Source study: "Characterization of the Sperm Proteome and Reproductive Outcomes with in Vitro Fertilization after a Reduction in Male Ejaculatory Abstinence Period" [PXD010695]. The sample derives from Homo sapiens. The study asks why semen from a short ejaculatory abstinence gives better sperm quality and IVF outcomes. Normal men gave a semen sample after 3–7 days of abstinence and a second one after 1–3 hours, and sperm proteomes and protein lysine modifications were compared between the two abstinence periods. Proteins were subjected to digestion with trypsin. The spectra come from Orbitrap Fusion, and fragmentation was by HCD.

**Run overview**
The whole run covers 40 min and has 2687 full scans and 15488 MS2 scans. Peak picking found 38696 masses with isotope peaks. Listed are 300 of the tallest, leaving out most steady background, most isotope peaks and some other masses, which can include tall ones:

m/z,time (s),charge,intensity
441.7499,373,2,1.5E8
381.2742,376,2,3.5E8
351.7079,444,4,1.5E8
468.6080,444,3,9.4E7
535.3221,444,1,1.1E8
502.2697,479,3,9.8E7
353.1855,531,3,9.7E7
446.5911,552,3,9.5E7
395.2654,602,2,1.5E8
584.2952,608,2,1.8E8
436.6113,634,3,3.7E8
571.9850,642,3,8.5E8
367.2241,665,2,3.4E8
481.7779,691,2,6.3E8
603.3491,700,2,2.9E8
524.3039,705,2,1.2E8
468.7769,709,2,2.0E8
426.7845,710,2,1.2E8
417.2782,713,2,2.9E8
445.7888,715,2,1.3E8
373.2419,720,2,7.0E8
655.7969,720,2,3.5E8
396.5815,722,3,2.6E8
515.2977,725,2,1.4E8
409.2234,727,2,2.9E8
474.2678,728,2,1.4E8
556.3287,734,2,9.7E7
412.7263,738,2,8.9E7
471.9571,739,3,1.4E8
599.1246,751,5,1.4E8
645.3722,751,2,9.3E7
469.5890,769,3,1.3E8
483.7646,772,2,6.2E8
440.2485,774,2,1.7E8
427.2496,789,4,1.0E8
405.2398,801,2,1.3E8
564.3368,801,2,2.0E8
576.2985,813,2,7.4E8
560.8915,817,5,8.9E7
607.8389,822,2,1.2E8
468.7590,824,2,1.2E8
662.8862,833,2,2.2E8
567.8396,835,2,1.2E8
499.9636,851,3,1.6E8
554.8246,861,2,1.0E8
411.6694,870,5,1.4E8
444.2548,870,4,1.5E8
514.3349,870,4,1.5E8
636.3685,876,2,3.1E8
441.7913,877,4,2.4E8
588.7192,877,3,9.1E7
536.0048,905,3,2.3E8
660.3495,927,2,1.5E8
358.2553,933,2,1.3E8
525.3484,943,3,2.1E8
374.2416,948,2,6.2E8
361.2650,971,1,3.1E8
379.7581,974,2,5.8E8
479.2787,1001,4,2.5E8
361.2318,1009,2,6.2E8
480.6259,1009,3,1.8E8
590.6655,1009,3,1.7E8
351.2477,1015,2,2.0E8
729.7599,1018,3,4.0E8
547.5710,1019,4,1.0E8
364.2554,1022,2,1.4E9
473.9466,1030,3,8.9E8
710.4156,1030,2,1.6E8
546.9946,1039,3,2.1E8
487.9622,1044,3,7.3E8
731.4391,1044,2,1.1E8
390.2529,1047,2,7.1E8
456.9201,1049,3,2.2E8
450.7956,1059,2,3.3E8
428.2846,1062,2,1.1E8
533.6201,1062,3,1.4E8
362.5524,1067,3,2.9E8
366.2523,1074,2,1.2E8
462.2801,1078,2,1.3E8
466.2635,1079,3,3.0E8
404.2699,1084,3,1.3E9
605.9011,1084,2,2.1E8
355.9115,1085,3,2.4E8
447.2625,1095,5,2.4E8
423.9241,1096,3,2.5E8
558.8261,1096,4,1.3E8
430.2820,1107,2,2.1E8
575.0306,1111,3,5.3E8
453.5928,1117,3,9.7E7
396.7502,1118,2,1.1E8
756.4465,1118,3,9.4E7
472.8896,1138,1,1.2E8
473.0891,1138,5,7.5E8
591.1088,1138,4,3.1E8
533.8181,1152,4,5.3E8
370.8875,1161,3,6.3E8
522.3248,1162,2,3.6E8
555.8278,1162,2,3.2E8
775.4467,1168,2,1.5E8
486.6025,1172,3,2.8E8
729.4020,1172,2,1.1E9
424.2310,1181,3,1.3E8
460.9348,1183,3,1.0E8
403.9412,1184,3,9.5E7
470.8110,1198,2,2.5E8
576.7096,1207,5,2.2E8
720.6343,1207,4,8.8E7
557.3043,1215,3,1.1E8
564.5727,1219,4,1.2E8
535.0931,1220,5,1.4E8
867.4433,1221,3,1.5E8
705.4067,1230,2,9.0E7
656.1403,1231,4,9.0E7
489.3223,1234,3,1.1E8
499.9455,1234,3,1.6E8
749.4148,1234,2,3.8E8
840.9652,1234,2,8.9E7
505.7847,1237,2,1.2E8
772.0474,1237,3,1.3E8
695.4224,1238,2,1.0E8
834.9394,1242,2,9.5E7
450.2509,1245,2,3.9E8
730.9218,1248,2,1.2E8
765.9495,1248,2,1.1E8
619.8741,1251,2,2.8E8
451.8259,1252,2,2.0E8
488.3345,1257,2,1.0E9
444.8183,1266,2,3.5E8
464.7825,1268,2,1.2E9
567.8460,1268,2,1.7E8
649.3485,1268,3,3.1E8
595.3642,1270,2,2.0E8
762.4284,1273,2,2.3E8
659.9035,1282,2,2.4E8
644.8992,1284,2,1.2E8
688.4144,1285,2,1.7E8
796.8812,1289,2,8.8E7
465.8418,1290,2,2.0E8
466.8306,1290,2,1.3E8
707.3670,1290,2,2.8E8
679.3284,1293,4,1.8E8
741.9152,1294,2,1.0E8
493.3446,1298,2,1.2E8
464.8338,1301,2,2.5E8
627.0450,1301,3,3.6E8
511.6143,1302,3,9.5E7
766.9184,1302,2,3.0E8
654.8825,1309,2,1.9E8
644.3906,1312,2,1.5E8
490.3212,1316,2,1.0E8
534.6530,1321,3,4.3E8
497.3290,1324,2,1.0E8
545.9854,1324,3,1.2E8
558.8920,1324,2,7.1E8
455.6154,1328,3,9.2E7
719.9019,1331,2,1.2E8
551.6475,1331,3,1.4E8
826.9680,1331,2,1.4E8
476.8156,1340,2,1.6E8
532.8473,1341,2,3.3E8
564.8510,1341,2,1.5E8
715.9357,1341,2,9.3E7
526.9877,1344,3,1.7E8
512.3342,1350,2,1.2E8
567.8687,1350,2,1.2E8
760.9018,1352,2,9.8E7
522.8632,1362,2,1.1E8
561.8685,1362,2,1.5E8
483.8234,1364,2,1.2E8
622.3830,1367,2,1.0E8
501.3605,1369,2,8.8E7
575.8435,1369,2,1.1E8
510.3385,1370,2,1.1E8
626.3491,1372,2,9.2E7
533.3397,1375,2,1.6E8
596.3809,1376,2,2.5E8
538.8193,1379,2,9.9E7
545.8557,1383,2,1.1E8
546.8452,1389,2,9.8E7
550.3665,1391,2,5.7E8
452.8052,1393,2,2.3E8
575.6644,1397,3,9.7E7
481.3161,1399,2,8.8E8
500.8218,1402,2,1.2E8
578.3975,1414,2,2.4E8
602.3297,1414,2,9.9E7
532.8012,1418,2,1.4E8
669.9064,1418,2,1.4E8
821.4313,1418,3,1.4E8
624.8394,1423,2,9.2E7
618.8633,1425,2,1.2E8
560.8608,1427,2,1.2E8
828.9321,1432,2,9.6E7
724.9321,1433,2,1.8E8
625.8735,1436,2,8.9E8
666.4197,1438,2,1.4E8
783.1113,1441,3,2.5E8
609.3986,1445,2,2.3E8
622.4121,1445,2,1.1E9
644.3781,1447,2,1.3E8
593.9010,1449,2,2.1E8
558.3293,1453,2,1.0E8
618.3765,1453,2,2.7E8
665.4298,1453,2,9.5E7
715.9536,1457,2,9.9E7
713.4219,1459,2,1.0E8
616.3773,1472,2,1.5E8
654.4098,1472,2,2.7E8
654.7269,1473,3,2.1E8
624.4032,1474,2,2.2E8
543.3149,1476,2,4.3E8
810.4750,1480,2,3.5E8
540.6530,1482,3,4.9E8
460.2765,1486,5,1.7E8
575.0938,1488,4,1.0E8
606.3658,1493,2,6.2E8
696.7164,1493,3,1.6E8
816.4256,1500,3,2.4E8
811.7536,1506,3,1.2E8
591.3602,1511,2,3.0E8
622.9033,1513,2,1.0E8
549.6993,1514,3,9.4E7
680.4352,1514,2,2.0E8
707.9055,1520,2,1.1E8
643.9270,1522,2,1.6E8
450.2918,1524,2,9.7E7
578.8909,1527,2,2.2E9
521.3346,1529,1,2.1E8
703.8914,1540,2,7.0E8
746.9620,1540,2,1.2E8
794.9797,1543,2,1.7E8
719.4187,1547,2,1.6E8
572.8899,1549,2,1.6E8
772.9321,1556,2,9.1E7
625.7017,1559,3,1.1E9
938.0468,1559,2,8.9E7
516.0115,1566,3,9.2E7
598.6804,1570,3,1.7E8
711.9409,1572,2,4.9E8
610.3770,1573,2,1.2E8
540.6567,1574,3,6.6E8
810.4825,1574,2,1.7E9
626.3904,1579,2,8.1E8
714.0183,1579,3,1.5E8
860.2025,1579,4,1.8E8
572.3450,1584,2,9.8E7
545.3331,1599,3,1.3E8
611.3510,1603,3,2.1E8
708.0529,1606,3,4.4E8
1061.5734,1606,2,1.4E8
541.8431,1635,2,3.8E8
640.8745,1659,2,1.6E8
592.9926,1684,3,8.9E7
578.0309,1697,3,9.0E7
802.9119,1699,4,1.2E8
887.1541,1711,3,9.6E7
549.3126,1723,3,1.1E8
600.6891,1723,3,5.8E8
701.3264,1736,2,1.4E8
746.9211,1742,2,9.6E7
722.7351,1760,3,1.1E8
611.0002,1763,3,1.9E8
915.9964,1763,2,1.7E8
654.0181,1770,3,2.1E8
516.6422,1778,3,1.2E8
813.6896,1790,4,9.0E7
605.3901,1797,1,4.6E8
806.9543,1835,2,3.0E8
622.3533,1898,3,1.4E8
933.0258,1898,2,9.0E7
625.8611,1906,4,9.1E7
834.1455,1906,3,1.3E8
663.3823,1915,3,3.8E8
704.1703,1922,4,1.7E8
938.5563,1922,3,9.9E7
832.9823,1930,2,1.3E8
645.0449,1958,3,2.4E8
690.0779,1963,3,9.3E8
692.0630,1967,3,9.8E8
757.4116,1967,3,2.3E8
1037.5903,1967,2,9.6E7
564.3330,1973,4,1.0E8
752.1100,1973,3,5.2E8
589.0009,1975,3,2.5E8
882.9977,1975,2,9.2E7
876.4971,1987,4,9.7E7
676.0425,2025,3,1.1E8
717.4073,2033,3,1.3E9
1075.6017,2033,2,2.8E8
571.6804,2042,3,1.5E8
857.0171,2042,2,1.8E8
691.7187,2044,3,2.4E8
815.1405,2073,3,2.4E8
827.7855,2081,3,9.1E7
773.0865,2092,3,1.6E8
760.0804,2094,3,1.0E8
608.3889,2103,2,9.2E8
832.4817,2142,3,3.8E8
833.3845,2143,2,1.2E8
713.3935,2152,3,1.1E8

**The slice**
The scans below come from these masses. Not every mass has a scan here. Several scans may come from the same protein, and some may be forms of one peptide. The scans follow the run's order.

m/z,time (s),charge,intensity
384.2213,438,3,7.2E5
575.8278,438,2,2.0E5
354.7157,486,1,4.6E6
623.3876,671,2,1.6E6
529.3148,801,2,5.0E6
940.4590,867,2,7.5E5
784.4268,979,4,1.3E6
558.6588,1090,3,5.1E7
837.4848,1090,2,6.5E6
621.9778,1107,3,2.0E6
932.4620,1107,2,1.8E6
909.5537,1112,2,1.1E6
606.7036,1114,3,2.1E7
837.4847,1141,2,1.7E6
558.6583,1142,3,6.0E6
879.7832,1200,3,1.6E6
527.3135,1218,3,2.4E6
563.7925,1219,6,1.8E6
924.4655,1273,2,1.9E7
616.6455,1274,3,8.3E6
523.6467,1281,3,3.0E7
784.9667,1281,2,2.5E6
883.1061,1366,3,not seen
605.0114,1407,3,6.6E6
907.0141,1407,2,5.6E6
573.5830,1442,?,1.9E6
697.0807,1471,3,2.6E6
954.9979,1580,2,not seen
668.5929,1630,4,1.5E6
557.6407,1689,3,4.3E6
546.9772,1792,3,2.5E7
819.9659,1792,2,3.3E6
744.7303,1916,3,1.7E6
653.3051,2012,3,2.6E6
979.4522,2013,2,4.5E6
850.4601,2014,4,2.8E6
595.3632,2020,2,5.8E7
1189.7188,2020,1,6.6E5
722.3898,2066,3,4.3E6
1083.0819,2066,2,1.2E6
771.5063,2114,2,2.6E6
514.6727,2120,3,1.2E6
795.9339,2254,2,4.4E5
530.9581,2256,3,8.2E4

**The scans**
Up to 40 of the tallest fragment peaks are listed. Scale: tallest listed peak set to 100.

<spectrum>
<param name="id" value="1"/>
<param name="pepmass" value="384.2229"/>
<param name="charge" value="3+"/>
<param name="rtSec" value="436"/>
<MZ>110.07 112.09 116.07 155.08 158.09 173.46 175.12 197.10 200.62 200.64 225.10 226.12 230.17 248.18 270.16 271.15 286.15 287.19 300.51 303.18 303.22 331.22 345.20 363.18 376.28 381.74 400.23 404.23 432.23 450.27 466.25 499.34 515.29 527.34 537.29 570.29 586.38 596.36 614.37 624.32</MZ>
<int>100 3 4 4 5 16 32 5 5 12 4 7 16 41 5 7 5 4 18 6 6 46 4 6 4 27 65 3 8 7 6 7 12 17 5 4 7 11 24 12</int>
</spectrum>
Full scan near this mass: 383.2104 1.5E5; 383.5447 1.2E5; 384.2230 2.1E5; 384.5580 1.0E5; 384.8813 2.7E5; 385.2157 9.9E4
Peak annotations: 110.07 imm. H; 112.09 imm. R-NH3; 158.09 y1-NH3; 175.12 y1; 197.10 int(SH-CO); 200.62 y3^2; 225.10 int(SH); 226.12 int(PQ); 230.17 tag ion; 286.15 y2-NH3; 303.18 y2; 303.22 a1; 331.22 b1; 363.18 int(HPQ); 400.23 y3; 499.34 a3; 527.34 b3; 537.29 y4; 586.38 a4; 596.36 b4-H2O; 614.37 b4; 624.32 y5
ID: (tmt)-TPVSHPQR
Est. probability: 0.99
Other possibilities: -

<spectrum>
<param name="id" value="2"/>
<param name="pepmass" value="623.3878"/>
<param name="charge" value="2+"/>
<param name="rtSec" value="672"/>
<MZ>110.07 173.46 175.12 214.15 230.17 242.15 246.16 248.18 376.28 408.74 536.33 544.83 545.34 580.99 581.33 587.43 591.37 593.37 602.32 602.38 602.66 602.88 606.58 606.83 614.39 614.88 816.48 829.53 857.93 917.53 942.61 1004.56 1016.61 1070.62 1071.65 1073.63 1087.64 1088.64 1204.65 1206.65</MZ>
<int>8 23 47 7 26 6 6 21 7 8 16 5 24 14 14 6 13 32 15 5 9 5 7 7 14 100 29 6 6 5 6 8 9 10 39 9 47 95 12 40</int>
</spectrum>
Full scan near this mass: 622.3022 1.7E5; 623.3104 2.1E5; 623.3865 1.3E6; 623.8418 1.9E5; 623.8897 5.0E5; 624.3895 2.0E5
Peak annotations: none
ID: no confident match

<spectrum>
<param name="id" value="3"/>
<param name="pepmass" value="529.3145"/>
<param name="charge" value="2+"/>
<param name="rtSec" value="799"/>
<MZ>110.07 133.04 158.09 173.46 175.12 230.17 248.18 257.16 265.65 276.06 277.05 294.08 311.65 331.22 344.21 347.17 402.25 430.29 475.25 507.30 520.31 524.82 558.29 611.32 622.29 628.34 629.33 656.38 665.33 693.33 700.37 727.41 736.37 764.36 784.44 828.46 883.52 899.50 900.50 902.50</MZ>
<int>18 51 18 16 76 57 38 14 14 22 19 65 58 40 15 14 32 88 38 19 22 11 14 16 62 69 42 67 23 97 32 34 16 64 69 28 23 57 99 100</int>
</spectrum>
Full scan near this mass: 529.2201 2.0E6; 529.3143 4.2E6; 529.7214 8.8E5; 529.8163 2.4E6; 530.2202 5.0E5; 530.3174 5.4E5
Peak annotations: 158.09 y1-NH3; 175.12 y1; 230.17 tag ion; 257.16 y2-NH3; 331.22 b1; 402.25 y3; 430.29 b2; 520.31 prec-H2O^2; 611.32 y5-NH3; 628.34 y5; 656.38 b4; 727.41 y6; 784.44 b5; 883.52 b6
ID: (tmt)-TVPEQVR
Est. probability: 0.99
Other possibilities: -

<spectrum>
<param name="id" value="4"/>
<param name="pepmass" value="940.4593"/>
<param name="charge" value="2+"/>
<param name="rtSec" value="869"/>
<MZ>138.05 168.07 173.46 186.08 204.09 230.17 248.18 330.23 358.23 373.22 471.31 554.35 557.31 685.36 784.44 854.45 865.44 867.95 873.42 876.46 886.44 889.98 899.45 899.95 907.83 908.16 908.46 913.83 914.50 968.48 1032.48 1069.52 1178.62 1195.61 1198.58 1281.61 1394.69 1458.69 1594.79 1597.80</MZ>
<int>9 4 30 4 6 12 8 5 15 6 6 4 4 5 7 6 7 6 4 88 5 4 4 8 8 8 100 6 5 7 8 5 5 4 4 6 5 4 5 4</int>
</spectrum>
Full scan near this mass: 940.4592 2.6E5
Peak annotations: 230.17 tag ion; 330.23 a1; 358.23 b1; 373.22 y3; 471.31 b2; 554.35 b3-CH4SO; 557.31 y5-CH4SO; 784.44 b5-CH4SO; 908.46 prec-CH4SO^2; 968.48 y9-CH4SO; 1032.48 y9; 1069.52 y10-CH4SO; 1195.61 b9-CH4SO; 1198.58 y11-CH4SO; 1458.69 y13-CH4SO
ID: (tmt)-QLM(ox)ETPANEM(ox)TPTR
Est. probability: 0.90
Other possibilities: -

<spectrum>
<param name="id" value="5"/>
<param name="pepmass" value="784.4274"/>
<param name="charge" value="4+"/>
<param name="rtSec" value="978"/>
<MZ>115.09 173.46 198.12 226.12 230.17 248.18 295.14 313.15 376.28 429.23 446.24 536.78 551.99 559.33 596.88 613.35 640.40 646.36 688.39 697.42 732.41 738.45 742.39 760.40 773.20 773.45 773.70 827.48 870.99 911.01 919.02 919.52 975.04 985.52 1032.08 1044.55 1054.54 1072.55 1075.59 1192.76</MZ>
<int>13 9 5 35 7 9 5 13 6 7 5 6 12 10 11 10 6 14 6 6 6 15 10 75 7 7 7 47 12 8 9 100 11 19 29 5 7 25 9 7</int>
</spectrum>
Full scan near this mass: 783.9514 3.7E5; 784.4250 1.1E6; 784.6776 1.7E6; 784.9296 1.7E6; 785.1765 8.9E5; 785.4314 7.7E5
Peak annotations: 198.12 int(PQ-CO); 226.12 int(PQ); 230.17 tag ion; 295.14 int(PQS-H2O); 313.15 int(PQS); 376.28 y1; 446.24 b2; 551.99 y10^3; 559.33 b3; 596.88 y6^2; 613.35 y12^3; 640.40 y7^2; 646.36 b4; 688.39 y14^3; 697.42 y8^2; 732.41 a5; 738.45 y4; 742.39 b5-H2O; 760.40 b5; 827.48 y10^2; 870.99 y11^2; 911.01 y12-NH3^2; 919.52 y12^2; 975.04 y13-NH3^2; 985.52 b7; 1032.08 y14^2; 1044.55 a8; 1054.54 b8-H2O; 1072.55 b8; 1075.59 y15^2; 1192.76 y6
ID: (tmt)-DTLSNPQSPQPSPYNSPK(tmt)PQHK(tmt)
Est. probability: 0.99
Other possibilities: -

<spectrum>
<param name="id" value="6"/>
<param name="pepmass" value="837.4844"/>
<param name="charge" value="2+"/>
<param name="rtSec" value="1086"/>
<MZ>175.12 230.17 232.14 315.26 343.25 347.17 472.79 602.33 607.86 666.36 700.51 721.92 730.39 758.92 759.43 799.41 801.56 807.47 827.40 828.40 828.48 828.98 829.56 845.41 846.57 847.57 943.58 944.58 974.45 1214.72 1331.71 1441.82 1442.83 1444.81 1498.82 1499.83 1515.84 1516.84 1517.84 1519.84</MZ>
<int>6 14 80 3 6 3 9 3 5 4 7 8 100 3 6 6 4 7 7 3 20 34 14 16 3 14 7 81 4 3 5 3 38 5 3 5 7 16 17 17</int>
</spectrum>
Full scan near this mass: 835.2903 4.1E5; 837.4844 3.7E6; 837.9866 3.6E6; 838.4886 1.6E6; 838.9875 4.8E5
Peak annotations: 175.12 y1; 230.17 tag ion; 232.14 y2; 315.26 a1; 343.25 b1; 347.17 y3; 602.33 y6; 607.86 b8^2; 666.36 y11^2; 700.51 b2; 721.92 b10^2; 730.39 y8; 801.56 a3; 827.40 y9-H2O; 828.48 prec-H2O^2; 828.98 prec-NH3^2; 829.56 b3; 845.41 y9; 944.58 b4; 974.45 y10; 1214.72 b8; 1331.71 y11; 1442.83 b10
ID: (tmt)-IK(tmt)EN(deam)GAAALDGR
Est. probability: 0.99
Other possibilities: -

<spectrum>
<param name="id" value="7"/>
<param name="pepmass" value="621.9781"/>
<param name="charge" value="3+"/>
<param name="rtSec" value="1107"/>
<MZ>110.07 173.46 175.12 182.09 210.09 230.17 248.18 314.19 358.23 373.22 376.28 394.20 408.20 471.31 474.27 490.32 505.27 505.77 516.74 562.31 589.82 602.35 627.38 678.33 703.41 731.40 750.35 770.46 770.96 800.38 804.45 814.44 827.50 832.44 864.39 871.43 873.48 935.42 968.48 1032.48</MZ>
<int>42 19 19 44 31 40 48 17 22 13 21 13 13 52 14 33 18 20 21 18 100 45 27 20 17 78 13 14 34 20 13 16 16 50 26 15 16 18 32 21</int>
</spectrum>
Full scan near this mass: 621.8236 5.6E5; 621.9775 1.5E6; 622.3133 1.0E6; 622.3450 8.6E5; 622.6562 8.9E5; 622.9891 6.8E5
Relative to scan 4, the neutral mass is about 15.99 Da lighter. Recurring here: that scan's b1, b2, y3 and y9.
Peak annotations: 175.12 y1; 230.17 tag ion; 358.23 b1; 373.22 y3; 471.31 b2; 474.27 y4; 516.74 y9^2; 602.35 b3; 731.40 b4; 750.35 y6; 804.45 a5; 814.44 b5-H2O; 832.44 b5; 864.39 y7; 871.43 y8-CH4SO; 935.42 y8; 968.48 y9-CH4SO; 1032.48 y9
ID: (tmt)-QLMETPANEM(ox)TPTR
Est. probability: 0.99
Other possibilities: -

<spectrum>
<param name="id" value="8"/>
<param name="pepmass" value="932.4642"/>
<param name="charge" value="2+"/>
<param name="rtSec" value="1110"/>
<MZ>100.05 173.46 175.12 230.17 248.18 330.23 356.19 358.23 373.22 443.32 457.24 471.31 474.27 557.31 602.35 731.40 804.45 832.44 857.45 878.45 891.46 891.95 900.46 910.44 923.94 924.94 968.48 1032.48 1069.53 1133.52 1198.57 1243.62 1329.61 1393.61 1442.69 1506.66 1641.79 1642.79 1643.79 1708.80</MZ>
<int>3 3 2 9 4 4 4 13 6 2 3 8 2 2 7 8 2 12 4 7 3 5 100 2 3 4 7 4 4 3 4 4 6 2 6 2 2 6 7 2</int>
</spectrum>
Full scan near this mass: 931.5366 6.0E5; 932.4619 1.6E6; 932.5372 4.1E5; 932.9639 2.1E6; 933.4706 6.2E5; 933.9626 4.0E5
The same neutral mass as scan 7, at another charge and at about the same time. Shared peaks include scan 7's b2, b3, b4, b5, y1, y3, y4 and y9.
Peak annotations: 175.12 y1; 230.17 tag ion; 330.23 a1; 356.19 y3-NH3; 358.23 b1; 373.22 y3; 443.32 a2; 457.24 y4-NH3; 471.31 b2; 474.27 y4; 557.31 y5-CH4SO; 602.35 b3; 731.40 b4; 804.45 a5; 832.44 b5; 900.46 prec-CH4SO^2; 923.94 prec-NH3^2; 968.48 y9-CH4SO; 1032.48 y9; 1069.53 y10-CH4SO; 1133.52 y10; 1198.57 y11-CH4SO; 1243.62 b9; 1329.61 y12-CH4SO; 1393.61 y12; 1442.69 y13-CH4SO
ID: (tmt)-QLMETPANEM(ox)TPTR
Est. probability: 0.99
Other possibilities: -

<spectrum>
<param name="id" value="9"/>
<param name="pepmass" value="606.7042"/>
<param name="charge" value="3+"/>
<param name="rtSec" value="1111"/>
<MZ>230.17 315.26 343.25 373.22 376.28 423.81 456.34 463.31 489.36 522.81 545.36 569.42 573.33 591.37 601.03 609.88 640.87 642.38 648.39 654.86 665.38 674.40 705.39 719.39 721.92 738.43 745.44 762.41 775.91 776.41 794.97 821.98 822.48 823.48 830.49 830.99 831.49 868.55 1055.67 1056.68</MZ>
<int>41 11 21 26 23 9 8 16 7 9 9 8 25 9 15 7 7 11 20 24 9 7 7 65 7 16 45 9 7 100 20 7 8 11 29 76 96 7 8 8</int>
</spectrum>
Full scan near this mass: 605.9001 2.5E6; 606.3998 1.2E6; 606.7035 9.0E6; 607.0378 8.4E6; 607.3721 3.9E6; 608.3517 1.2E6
Peak annotations: 230.17 tag ion; 315.26 a1; 343.25 b1; 376.28 y1; 423.81 y3^2; 489.36 y2; 545.36 y5^2; 601.03 prec-NH3^3; 609.88 y6^2; 665.38 b7^2; 674.40 y7^2; 721.92 b8^2; 738.43 y8^2
ID: (tmt)-LQEENEK(tmt)LK(tmt)
Est. probability: 0.99
Other possibilities: -

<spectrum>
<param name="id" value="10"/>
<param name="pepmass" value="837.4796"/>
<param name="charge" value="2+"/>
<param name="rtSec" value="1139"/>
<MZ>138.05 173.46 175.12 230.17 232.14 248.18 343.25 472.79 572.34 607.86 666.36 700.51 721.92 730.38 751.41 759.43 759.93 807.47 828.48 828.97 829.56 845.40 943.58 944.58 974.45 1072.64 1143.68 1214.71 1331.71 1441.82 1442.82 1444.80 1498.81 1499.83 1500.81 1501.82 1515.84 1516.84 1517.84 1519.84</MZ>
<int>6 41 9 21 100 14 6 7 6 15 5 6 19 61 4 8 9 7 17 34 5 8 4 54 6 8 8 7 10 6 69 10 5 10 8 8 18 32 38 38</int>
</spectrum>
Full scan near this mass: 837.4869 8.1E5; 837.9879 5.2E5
The same precursor as scan 6. Shared peaks include that scan's b10^2, y1, y2, y8, y9, y10, y11 and y11^2.
Peak annotations: 175.12 y1; 230.17 tag ion; 232.14 y2; 343.25 b1; 572.34 b7^2; 607.86 b8^2; 666.36 y11^2; 700.51 b2; 721.92 b10^2; 730.38 y8; 828.48 prec-H2O^2; 828.97 prec-NH3^2; 829.56 b3; 845.40 y9; 944.58 b4; 974.45 y10; 1072.64 b6; 1143.68 b7; 1214.71 b8; 1331.71 y11; 1442.82 b10; 1499.83 b11
ID: (tmt)-IK(tmt)EN(deam)GAAALDGR
Est. probability: 0.90
Other possibilities: -

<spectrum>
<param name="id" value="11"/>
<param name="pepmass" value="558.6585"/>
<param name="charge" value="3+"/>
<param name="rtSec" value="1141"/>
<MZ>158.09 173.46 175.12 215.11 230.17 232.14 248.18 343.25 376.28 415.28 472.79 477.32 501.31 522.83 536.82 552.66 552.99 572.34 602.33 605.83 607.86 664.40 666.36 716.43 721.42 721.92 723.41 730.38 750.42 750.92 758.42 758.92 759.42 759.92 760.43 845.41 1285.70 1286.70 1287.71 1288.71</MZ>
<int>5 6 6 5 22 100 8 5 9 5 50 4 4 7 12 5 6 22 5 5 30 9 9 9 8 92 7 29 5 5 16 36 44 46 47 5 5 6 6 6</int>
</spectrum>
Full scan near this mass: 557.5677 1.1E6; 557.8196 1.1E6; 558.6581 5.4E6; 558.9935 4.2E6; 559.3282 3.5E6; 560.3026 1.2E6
The same neutral mass as scan 6, in a different charge state. The peaks in common include that scan's b8^2, b10^2, y1, y2, y6, y8, y9 and y11^2.
Peak annotations: 158.09 y1-NH3; 175.12 y1; 215.11 y2-NH3; 230.17 tag ion; 232.14 y2; 343.25 b1; 415.28 b3^2; 472.79 b4^2; 501.31 b5^2; 536.82 b6^2; 552.66 prec-H2O^3; 552.99 prec-H2O^3 13C; 572.34 b7^2; 602.33 y6; 607.86 b8^2; 664.40 b9^2; 666.36 y11^2; 721.92 b10^2; 730.38 y8; 845.41 y9
ID: (tmt)-IK(tmt)EN(deam)GAAALDGR
Est. probability: 0.99
Other possibilities: -

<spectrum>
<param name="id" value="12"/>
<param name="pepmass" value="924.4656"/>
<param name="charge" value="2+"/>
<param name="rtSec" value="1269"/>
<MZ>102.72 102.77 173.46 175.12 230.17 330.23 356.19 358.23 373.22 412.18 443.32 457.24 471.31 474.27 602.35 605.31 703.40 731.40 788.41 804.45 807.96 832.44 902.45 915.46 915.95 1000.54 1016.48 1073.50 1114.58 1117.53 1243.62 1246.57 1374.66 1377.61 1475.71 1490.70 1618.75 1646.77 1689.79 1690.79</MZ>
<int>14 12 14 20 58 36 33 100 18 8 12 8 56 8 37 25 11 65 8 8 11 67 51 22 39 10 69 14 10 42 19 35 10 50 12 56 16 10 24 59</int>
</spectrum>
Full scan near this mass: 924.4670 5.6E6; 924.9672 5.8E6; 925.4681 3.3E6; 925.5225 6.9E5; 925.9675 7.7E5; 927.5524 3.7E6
Compared with scan 7, this peptide measures about 16.00 Da lighter. Recurring here: scan 7's b1, b2, b3, b4, b5, y1, y3 and y4. Moved by the same mass: scan 7's y9 to 1016.48.
Peak annotations: 175.12 y1; 230.17 tag ion; 330.23 a1; 356.19 y3-NH3; 358.23 b1; 373.22 y3; 412.18 int(PANE); 443.32 a2; 457.24 y4-NH3; 471.31 b2; 474.27 y4; 602.35 b3; 605.31 y5; 703.40 a4; 731.40 b4; 804.45 a5; 832.44 b5; 915.46 prec-H2O^2; 915.95 prec-NH3^2; 1000.54 b7; 1016.48 y9; 1114.58 b8; 1117.53 y10; 1243.62 b9; 1246.57 y11; 1374.66 b10; 1377.61 y12; 1475.71 b11; 1490.70 y13
ID: (tmt)-QLMETPANEMTPTR
Est. probability: 0.99
Other possibilities: -

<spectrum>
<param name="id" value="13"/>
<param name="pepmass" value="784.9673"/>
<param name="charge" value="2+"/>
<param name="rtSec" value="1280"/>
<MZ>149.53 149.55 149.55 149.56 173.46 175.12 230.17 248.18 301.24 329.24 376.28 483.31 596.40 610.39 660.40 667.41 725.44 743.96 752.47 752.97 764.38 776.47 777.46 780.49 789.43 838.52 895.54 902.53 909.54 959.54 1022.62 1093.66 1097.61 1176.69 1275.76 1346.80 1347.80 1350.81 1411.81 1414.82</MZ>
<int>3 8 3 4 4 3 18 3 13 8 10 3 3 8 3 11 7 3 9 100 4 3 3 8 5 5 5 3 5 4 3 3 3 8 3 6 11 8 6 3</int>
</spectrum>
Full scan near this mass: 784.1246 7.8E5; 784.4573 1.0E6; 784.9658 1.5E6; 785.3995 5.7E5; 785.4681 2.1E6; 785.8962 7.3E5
Peak annotations: 230.17 tag ion; 301.24 a1; 329.24 b1; 376.28 y1; 483.31 b3-CH4SO; 596.40 b4-CH4SO; 610.39 y3; 660.40 b4; 667.41 y4; 725.44 b5-CH4SO; 752.97 prec-CH4SO^2; 780.49 y5; 789.43 b5; 838.52 b6-CH4SO; 895.54 b7-CH4SO; 902.53 b6; 909.54 y6; 959.54 b7; 1022.62 y7; 1093.66 y8; 1176.69 y9-CH4SO
ID: (tmt)-VM(ox)ALELGPHK(tmt)
Est. probability: 0.99
Other possibilities: -

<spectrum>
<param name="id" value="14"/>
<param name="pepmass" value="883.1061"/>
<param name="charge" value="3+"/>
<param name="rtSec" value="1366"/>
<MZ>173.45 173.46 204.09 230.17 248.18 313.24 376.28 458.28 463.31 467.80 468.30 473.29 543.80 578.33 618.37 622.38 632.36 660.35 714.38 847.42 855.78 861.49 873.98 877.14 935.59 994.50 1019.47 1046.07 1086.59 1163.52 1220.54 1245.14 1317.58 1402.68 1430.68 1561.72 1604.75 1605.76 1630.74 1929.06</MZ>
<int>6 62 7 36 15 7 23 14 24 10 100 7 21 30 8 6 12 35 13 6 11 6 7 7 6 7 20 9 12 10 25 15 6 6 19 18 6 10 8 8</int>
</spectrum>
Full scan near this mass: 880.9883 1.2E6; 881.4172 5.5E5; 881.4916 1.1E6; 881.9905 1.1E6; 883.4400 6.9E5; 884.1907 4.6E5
Peak annotations: 230.17 tag ion; 376.28 y1; 458.28 b2; 463.31 y2; 468.30 y4^2; 473.29 int(K(tmt)D); 543.80 y5^2; 578.33 y3; 714.38 y8^2; 847.42 b5; 935.59 y4; 1019.47 b7; 1086.59 y5; 1163.52 b9; 1220.54 b10; 1402.68 a12; 1430.68 b12; 1561.72 b13
ID: (tmt)-IDTC(cam)QGDSGGPLMC(triox)K(tmt)DSK(tmt)
Est. probability: 0.90
Other possibilities: -

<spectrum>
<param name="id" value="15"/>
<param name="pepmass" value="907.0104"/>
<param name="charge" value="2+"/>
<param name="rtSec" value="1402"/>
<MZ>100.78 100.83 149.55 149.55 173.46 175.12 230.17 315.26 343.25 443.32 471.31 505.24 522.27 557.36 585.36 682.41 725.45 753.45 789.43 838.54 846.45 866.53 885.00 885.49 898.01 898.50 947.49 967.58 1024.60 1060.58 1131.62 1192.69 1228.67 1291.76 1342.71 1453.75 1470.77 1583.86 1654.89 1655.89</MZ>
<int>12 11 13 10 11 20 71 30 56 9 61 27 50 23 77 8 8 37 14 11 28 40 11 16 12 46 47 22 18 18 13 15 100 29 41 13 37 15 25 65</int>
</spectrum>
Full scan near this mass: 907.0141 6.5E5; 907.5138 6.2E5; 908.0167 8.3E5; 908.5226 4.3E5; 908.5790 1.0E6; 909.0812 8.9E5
Peak annotations: 175.12 y1; 230.17 tag ion; 315.26 a1; 343.25 b1; 443.32 a2; 471.31 b2; 505.24 y4-NH3; 522.27 y4; 557.36 a3; 585.36 b3; 682.41 b4; 725.45 a5; 753.45 b5; 789.43 y7; 838.54 a6; 846.45 y8; 866.53 b6; 898.01 prec-H2O^2; 898.50 prec-NH3^2; 947.49 y9; 967.58 b7; 1024.60 b8; 1060.58 y10; 1131.62 y11; 1192.69 b10; 1228.67 y12; 1291.76 b11; 1342.71 y13; 1453.75 y14-NH3; 1470.77 y14
ID: (tmt)-LQNPAITGPAVPYSR
Est. probability: 0.99
Other possibilities: -

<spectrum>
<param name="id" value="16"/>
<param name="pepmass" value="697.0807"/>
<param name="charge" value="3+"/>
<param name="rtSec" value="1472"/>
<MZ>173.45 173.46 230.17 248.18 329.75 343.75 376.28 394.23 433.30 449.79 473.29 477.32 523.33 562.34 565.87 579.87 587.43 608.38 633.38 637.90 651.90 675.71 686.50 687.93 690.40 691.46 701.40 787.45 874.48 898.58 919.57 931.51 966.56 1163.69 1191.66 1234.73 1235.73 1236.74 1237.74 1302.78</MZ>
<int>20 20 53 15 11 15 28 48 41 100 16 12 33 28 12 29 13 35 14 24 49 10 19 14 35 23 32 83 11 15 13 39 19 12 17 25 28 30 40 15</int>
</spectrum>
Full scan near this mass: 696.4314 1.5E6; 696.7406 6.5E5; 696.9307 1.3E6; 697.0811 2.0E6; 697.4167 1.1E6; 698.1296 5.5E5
Peak annotations: 230.17 tag ion; 343.75 b2^2; 376.28 y1; 394.23 y6^2; 433.30 y2; 449.79 b4^2; 523.33 b5^2; 562.34 y3; 579.87 b6^2; 587.43 b1; 608.38 b7^2; 633.38 y4; 651.90 b8^2; 686.50 b2; 690.40 y5; 787.45 y6; 874.48 y7; 898.58 b4; 931.51 y8; 1191.66 y10; 1302.78 b8
ID: (tmt)-K(tmt)VPDFLGSPGAEGK(tmt)
Est. probability: 0.99
Other possibilities: -
Looks chimeric with: (tmt)-SGVLDTLTK(tmt) (2+, m/z 696.43): 473.29 b3; 477.32 y2; 691.46 y4; 701.40 b5; 919.57 y6

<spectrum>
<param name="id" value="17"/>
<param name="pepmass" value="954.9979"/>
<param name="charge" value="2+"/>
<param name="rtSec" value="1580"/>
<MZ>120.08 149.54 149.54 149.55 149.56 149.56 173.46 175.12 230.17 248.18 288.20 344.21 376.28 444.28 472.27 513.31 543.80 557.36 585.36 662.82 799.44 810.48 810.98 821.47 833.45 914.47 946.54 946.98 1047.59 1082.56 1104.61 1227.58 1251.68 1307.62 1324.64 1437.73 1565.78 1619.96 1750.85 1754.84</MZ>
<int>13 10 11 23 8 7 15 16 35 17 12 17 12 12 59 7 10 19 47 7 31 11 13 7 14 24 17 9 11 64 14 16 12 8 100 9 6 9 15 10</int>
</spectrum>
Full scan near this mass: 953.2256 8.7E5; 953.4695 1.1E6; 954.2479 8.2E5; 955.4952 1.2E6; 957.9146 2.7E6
Peak annotations: 175.12 y1; 230.17 tag ion; 288.20 y2; 344.21 b1; 444.28 a2; 472.27 b2; 557.36 a3; 585.36 b3; 662.82 y10^2; 1227.58 y9; 1307.62 y10-NH3; 1324.64 y10; 1437.73 y11; 1565.78 y12
ID: (tmt)-NQLPPIC(cam)YNYEIR
Est. probability: 0.99
Other possibilities: -

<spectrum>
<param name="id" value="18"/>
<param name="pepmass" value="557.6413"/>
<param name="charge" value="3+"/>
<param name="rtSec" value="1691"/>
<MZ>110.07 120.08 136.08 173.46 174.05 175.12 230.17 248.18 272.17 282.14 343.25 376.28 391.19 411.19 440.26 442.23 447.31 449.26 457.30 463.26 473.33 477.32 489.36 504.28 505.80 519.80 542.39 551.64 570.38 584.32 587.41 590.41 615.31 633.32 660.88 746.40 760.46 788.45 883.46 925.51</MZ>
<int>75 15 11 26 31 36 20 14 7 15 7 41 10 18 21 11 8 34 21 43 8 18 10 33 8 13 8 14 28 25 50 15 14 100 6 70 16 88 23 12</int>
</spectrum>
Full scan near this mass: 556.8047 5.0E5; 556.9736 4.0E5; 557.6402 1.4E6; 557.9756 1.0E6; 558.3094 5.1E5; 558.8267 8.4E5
Peak annotations: 110.07 imm. H; 175.12 y1; 230.17 tag ion; 343.25 b1; 391.19 y3; 442.23 y7^2; 457.30 b2; 463.26 b5^2; 504.28 y4; 519.80 b6^2; 542.39 a3; 551.64 prec-H2O^3; 570.38 b3; 584.32 b7^2; 615.31 y5-H2O; 633.32 y5; 746.40 y6; 760.46 a4; 788.45 b4; 883.46 y7; 925.51 b5
ID: (tmt)-INLW(diox)HLEITDR
Est. probability: 0.90
Other possibilities: -

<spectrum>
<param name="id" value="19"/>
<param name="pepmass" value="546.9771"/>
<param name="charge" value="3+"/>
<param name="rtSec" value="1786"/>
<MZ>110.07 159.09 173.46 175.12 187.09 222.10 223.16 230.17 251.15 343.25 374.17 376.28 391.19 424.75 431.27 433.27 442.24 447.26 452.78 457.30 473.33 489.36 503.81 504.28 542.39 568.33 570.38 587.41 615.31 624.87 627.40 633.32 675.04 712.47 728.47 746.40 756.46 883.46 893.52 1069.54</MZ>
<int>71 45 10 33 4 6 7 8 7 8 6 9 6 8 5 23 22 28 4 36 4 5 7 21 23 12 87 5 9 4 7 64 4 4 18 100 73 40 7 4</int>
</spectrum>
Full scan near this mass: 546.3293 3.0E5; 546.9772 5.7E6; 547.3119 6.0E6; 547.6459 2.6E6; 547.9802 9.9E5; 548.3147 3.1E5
Compared with scan 18, the neutral mass is about 31.99 Da lighter. Shared peaks include that scan's b3, y1, y3, y4, y5, y6, y7 and y7^2. Shifted by that mass, divided by the ion's charge: scan 18's b4 to 756.46, b5 to 893.52, b5^2 to 447.26, b6^2 to 503.81, b7^2 to 568.33.
Peak annotations: 110.07 imm. H; 159.09 imm. W; 175.12 y1; 223.16 int(HL-CO); 230.17 tag ion; 251.15 int(HL); 343.25 b1; 374.17 y3-NH3; 391.19 y3; 442.24 y7^2; 447.26 b5^2; 457.30 b2; 503.81 b6^2; 504.28 y4; 542.39 a3; 568.33 b7^2; 570.38 b3; 615.31 y5-H2O; 624.87 b8^2; 633.32 y5; 728.47 a4; 746.40 y6; 756.46 b4; 883.46 y7; 893.52 b5; 1069.54 y8
ID: (tmt)-INLWHLEITDR
Est. probability: 0.99
Other possibilities: -

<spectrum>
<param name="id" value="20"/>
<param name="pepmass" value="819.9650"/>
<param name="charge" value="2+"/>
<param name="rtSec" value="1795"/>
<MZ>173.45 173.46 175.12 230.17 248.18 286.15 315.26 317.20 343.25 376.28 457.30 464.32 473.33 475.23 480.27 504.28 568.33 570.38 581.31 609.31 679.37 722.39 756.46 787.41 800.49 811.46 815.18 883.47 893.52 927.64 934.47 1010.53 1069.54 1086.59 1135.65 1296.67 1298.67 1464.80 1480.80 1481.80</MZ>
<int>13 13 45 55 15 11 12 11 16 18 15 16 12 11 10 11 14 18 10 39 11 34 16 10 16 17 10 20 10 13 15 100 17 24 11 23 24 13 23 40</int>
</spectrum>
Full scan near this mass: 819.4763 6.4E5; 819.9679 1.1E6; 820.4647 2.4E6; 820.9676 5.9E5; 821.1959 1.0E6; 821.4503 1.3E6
Same neutral mass as scan 19, at another charge and at about the same time. Recurring here: that scan's b3, b4, b5, b7^2, y1, y4, y7 and y8.
Peak annotations: 175.12 y1; 230.17 tag ion; 315.26 a1; 343.25 b1; 457.30 b2; 504.28 y4; 568.33 b7^2; 570.38 b3; 756.46 b4; 811.46 prec-NH3^2; 883.47 y7; 893.52 b5; 1069.54 y8; 1135.65 b7; 1296.67 y10; 1464.80 b10
ID: (tmt)-INLWHLEITDR
Est. probability: 0.99
Other possibilities: -

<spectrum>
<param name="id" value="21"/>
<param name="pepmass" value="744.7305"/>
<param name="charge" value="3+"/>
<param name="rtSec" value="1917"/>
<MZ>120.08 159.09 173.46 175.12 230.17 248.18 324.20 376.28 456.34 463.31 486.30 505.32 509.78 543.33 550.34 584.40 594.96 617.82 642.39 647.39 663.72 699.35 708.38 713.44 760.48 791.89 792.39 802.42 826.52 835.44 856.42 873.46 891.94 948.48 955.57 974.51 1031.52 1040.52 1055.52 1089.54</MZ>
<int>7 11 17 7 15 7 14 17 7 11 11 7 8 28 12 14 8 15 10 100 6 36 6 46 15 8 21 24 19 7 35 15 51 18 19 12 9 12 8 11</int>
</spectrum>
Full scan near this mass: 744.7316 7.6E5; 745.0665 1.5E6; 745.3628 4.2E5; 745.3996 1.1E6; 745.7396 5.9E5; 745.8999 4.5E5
Peak annotations: 175.12 y1; 230.17 tag ion; 456.34 b2; 486.30 y4; 543.33 y5; 584.40 b3; 642.39 y6; 713.44 b4; 802.42 y7; 826.52 b5; 873.46 y8; 955.57 b6; 974.51 y9; 1089.54 y10
ID: (tmt)-ILQEIESTDTAC(cam)VGPTLR
Est. probability: 0.99
Other possibilities: -

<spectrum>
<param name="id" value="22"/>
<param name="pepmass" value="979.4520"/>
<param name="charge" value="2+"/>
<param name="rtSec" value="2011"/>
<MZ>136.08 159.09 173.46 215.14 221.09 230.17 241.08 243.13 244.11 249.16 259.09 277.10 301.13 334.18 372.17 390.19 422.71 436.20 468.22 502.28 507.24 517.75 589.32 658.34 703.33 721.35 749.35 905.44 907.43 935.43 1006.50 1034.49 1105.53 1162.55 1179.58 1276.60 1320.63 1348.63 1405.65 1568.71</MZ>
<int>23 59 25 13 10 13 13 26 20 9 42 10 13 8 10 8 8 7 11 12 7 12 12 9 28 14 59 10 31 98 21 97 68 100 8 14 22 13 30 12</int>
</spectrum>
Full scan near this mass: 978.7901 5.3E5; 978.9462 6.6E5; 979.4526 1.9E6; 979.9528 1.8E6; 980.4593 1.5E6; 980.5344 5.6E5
Peak annotations: 136.08 imm. Y; 159.09 imm. W; 215.14 int(IE-CO); 221.09 int(GY); 230.17 tag ion; 243.13 int(IE); 244.11 int(GW); 259.09 y2-H2O; 277.10 y2; 301.13 int(GWG); 334.18 int(GYI); 372.17 int(AGWG); 390.19 y3; 502.28 b3; 589.32 b4; 721.35 a5; 749.35 b5; 907.43 a6; 935.43 b6; 1006.50 a7; 1034.49 b7; 1105.53 b8; 1162.55 b9; 1320.63 a10; 1348.63 b10; 1405.65 b11; 1568.71 b12
ID: (tmt)-GSQSC(cam)WVAGWGYIEE
Est. probability: 0.99
Other possibilities: -

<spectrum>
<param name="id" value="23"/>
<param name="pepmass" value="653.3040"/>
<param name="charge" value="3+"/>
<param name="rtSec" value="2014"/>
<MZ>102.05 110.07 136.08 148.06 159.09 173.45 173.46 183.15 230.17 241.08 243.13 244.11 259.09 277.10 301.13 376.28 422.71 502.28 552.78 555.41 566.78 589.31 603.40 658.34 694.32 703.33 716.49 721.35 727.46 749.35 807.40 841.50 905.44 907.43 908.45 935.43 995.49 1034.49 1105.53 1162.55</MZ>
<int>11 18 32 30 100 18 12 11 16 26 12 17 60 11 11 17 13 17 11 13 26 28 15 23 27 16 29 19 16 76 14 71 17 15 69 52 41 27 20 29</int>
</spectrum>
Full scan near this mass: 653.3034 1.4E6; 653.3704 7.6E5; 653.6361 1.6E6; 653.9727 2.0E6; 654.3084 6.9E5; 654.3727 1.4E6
The same neutral mass as scan 22, in a different charge state and at about the same time. The peaks in common include that scan's b3, b4, b5, b6, b7, b8, b9 and y2.
Peak annotations: 102.05 imm. E; 136.08 imm. Y; 148.06 y1; 159.09 imm. W; 230.17 tag ion; 243.13 int(IE); 244.11 int(GW); 259.09 y2-H2O; 277.10 y2; 301.13 int(GWG); 502.28 b3; 589.31 b4; 721.35 a5; 749.35 b5; 907.43 a6; 935.43 b6; 1034.49 b7; 1105.53 b8; 1162.55 b9
ID: (tmt)-GSQSC(cam)WVAGWGYIEE
Est. probability: 0.99
Other possibilities: -

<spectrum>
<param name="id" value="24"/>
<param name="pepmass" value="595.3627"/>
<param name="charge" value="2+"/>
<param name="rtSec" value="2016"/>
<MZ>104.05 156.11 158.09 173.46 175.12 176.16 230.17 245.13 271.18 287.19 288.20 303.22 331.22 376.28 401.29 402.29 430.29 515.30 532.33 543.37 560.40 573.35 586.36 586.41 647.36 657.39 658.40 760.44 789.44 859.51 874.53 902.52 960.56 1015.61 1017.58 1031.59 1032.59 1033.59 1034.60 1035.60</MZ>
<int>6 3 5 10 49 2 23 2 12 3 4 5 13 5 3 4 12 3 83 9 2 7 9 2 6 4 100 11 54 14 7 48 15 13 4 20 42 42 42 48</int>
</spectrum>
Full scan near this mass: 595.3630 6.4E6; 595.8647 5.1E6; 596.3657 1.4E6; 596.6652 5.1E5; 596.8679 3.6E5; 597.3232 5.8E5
Peak annotations: 104.05 imm. M; 158.09 y1-NH3; 175.12 y1; 230.17 tag ion; 245.13 int(ML); 271.18 y2-NH3; 288.20 y2; 303.22 a1; 331.22 b1; 401.29 y3; 402.29 a2; 430.29 b2; 515.30 y4-NH3; 532.33 y4; 543.37 b3; 586.36 prec-H2O^2; 647.36 y5; 658.40 b4; 760.44 y6; 789.44 b5; 859.51 y7; 874.53 a6; 902.52 b6; 1015.61 b7
ID: (tmt)-TVLDMLIR
Est. probability: 0.99
Other possibilities: -

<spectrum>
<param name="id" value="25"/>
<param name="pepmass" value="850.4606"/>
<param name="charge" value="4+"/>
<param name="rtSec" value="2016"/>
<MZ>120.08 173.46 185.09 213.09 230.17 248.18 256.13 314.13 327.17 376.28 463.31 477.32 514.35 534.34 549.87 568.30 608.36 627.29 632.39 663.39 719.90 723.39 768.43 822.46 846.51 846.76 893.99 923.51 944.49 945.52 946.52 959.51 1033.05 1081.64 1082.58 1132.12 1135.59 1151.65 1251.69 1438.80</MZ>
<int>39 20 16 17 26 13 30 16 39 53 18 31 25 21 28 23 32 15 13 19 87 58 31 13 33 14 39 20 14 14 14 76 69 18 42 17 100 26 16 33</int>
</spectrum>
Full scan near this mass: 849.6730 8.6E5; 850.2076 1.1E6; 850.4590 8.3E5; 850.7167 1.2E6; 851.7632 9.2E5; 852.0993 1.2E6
Peak annotations: 120.08 imm. F; 185.09 int(PD-CO); 213.09 int(PD); 230.17 tag ion; 314.13 int(PDT); 376.28 y1; 477.32 y2; 568.30 y8^2; 608.36 y3; 627.29 int(PPPGMF); 719.90 b8^2; 723.39 y4; 768.43 b9^2; 822.46 y5; 893.99 b12^2; 923.51 y6; 959.51 b13^2; 1033.05 b14^2; 1082.58 b15^2; 1132.12 b16^2; 1135.59 y8; 1438.80 b8
ID: (tmt)-DIMSIYK(tmt)EPPPGMFVVPDTVDMTK(tmt) as its M+1 isotope
Est. probability: 0.99
Other possibilities: -

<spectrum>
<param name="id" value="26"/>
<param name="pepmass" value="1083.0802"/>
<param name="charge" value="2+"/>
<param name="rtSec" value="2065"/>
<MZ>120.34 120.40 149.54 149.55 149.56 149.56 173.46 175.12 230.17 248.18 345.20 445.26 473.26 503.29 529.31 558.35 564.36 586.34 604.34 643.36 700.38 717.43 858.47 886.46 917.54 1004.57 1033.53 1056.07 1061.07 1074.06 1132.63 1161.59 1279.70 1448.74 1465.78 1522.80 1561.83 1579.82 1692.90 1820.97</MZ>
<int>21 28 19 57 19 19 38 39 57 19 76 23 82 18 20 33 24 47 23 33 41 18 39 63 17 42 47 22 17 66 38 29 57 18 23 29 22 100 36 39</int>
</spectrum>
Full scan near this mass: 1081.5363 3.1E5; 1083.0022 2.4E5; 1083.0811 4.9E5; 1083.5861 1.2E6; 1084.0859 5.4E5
Peak annotations: 175.12 y1; 230.17 tag ion; 345.20 b1; 445.26 a2; 473.26 b2; 503.29 y5; 558.35 a3; 586.34 b3; 604.34 y6; 643.36 b4; 700.38 b5; 717.43 y7; 858.47 a6; 886.46 b6; 917.54 y9; 1004.57 y10; 1033.53 b7; 1132.63 y11; 1161.59 b8; 1279.70 y12; 1448.74 b11; 1465.78 y13; 1522.80 y14; 1561.83 b12; 1579.82 y15; 1692.90 y16; 1820.97 y17
ID: (tmt)-DQLGGWFQSSLLTSVAAR
Est. probability: 0.99
Other possibilities: -

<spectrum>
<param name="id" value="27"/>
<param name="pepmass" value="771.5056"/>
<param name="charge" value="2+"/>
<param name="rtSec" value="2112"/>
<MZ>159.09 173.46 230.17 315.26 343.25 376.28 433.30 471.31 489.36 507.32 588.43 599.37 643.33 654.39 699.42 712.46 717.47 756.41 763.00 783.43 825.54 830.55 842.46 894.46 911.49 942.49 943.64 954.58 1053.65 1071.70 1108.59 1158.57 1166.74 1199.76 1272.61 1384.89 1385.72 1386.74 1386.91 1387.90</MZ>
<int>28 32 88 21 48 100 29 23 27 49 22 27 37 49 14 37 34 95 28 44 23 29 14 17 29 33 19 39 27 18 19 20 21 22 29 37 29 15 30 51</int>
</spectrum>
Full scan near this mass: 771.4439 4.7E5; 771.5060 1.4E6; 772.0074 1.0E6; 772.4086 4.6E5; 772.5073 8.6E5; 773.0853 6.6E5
Peak annotations: 230.17 tag ion; 315.26 a1; 343.25 b1; 376.28 y1; 471.31 b2; 489.36 y2; 588.43 y3; 599.37 b3; 712.46 b4; 717.47 y4; 763.00 prec-NH3^2; 825.54 b5; 830.55 y5; 943.64 y6; 954.58 b6; 1053.65 b7; 1071.70 y7; 1166.74 b8; 1199.76 y8
ID: (tmt)-LQQLIEVLK(tmt)
Est. probability: 0.99
Other possibilities: -

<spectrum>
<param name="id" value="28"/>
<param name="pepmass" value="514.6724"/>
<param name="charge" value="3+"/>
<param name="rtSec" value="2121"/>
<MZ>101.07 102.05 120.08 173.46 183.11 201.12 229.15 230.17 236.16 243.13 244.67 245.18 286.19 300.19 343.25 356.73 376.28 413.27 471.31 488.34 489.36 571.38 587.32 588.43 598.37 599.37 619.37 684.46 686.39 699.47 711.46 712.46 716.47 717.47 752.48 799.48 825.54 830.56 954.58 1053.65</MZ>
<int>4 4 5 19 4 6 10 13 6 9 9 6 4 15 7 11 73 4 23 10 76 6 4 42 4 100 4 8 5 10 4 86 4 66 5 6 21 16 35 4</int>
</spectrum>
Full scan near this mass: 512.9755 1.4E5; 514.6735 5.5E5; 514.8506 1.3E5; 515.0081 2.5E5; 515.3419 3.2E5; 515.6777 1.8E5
Same neutral mass as scan 27, in a different charge state and at about the same time. Recurring here: that scan's b5, b6, b7, y1, y2, y3, y4 and y5.
Peak annotations: 101.07 imm. Q; 102.05 imm. E; 230.17 tag ion; 243.13 int(IE); 245.18 y2^2; 343.25 b1; 376.28 y1; 471.31 b2; 489.36 y2; 571.38 a3; 588.43 y3; 599.37 b3; 684.46 a4; 699.47 y4-H2O; 712.46 b4; 717.47 y4; 825.54 b5; 830.56 y5; 954.58 b6; 1053.65 b7
ID: (tmt)-LQQLIEVLK(tmt)
Est. probability: 0.99
Other possibilities: -

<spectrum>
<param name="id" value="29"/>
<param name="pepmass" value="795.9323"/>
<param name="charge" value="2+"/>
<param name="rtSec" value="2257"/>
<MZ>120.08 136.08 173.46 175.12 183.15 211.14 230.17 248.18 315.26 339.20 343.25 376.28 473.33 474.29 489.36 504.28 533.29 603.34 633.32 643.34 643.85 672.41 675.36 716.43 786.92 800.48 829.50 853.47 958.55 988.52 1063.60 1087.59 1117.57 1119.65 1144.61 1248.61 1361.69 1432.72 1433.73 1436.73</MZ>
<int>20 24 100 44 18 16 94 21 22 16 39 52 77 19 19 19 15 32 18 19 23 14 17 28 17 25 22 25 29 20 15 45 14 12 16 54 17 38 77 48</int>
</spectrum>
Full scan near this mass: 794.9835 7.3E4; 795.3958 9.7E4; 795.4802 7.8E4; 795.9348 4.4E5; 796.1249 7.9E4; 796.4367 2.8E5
Peak annotations: 175.12 y1; 230.17 tag ion; 315.26 a1; 343.25 b1; 474.29 b2; 504.28 y4; 603.34 b3; 633.32 y5; 716.43 b4; 786.92 prec-H2O^2; 829.50 b5; 958.55 b6; 988.52 y8; 1087.59 b7; 1117.57 y9; 1248.61 y10
ID: (tmt)-LMELLEEISER
Est. probability: 0.99
Other possibilities: -

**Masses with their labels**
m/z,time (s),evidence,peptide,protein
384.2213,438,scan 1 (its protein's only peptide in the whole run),(tmt)-TPVSHPQR,KIAA1671 (rests on one peptide)
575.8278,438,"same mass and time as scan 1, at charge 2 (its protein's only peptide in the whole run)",(tmt)-TPVSHPQR,KIAA1671 (rests on one peptide)
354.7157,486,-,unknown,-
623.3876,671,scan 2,unknown,-
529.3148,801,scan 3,(tmt)-TVPEQVR,IFT140
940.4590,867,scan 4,(tmt)-QLM(ox)ETPANEM(ox)TPTR,LAP3
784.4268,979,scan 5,(tmt)-DTLSNPQSPQPSPYNSPK(tmt)PQHK(tmt),NEDD4L
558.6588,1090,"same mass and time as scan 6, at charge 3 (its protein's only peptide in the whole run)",(tmt)-IK(tmt)EN(deam)GAAALDGR,SYNJ2BP (rests on one peptide)
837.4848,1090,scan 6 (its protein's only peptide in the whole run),(tmt)-IK(tmt)EN(deam)GAAALDGR,SYNJ2BP (rests on one peptide)
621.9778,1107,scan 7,(tmt)-QLMETPANEM(ox)TPTR,LAP3
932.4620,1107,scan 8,(tmt)-QLMETPANEM(ox)TPTR,LAP3
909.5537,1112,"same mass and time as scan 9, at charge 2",(tmt)-LQEENEK(tmt)LK(tmt),LZTFL1
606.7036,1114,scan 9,(tmt)-LQEENEK(tmt)LK(tmt),LZTFL1
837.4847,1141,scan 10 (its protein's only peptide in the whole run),(tmt)-IK(tmt)EN(deam)GAAALDGR,SYNJ2BP (rests on one peptide)
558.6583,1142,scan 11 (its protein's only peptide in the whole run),(tmt)-IK(tmt)EN(deam)GAAALDGR,SYNJ2BP (rests on one peptide)
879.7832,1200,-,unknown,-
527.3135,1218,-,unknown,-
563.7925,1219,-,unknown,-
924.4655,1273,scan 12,(tmt)-QLMETPANEMTPTR,LAP3
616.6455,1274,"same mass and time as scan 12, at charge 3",(tmt)-QLMETPANEMTPTR,LAP3
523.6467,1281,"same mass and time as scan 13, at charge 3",(tmt)-VM(ox)ALELGPHK(tmt),DCXR
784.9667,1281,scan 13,(tmt)-VM(ox)ALELGPHK(tmt),DCXR
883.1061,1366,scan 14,(tmt)-IDTC(cam)QGDSGGPLMC(triox)K(tmt)DSK(tmt),ACR
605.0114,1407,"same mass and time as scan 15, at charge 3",(tmt)-LQNPAITGPAVPYSR,NEDD4L
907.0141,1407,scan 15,(tmt)-LQNPAITGPAVPYSR,NEDD4L
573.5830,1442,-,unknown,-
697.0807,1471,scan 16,(tmt)-K(tmt)VPDFLGSPGAEGK(tmt),IFT140
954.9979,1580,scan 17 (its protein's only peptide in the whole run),(tmt)-NQLPPIC(cam)YNYEIR,MUC5AC (rests on one peptide)
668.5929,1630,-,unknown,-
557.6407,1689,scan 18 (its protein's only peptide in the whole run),(tmt)-INLW(diox)HLEITDR,PPP2R2A (or a close relative) (rests on one peptide)
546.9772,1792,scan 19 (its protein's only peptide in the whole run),(tmt)-INLWHLEITDR,PPP2R2A (or a close relative) (rests on one peptide)
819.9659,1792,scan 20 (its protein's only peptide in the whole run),(tmt)-INLWHLEITDR,PPP2R2A (or a close relative) (rests on one peptide)
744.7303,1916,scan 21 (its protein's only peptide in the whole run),(tmt)-ILQEIESTDTAC(cam)VGPTLR,EXOC6 (rests on one peptide)
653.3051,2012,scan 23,(tmt)-GSQSC(cam)WVAGWGYIEE,ACR
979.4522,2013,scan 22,(tmt)-GSQSC(cam)WVAGWGYIEE,ACR
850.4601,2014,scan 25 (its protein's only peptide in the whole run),(tmt)-DIMSIYK(tmt)EPPPGMFVVPDTVDMTK(tmt) as its M+1 isotope,UBE2Z (rests on one peptide)
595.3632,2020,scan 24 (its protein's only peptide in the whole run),(tmt)-TVLDMLIR,RSPH3 (rests on one peptide)
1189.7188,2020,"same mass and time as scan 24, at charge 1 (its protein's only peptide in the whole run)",(tmt)-TVLDMLIR,RSPH3 (rests on one peptide)
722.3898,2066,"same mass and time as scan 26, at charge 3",(tmt)-DQLGGWFQSSLLTSVAAR,IARS2
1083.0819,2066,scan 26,(tmt)-DQLGGWFQSSLLTSVAAR,IARS2
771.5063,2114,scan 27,(tmt)-LQQLIEVLK(tmt),ACR
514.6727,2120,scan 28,(tmt)-LQQLIEVLK(tmt),ACR
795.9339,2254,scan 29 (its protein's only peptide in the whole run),(tmt)-LMELLEEISER,NAA20 (rests on one peptide)
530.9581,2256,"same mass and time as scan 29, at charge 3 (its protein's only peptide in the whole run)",(tmt)-LMELLEEISER,NAA20 (rests on one peptide)

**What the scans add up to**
- Scans 3 and 16: 2 peptides of Intraflagellar transport protein 140 homolog (IFT140, Q96RY7). These scans cover residues 353-366 and 1434-1440 of its 1462 residues.
- Scans 5 and 15: 2 peptides of E3 ubiquitin-protein ligase NEDD4-like (NEDD4L, Q96PU5). These scans cover residues 472-493 and 581-595 of its 975 residues.
- Scans 14, 22, 23, 27 and 28: 3 peptides of Acrosin (ACR, P10323). These scans cover residues 173-187, 233-250 and 388-396 of its 421 residues.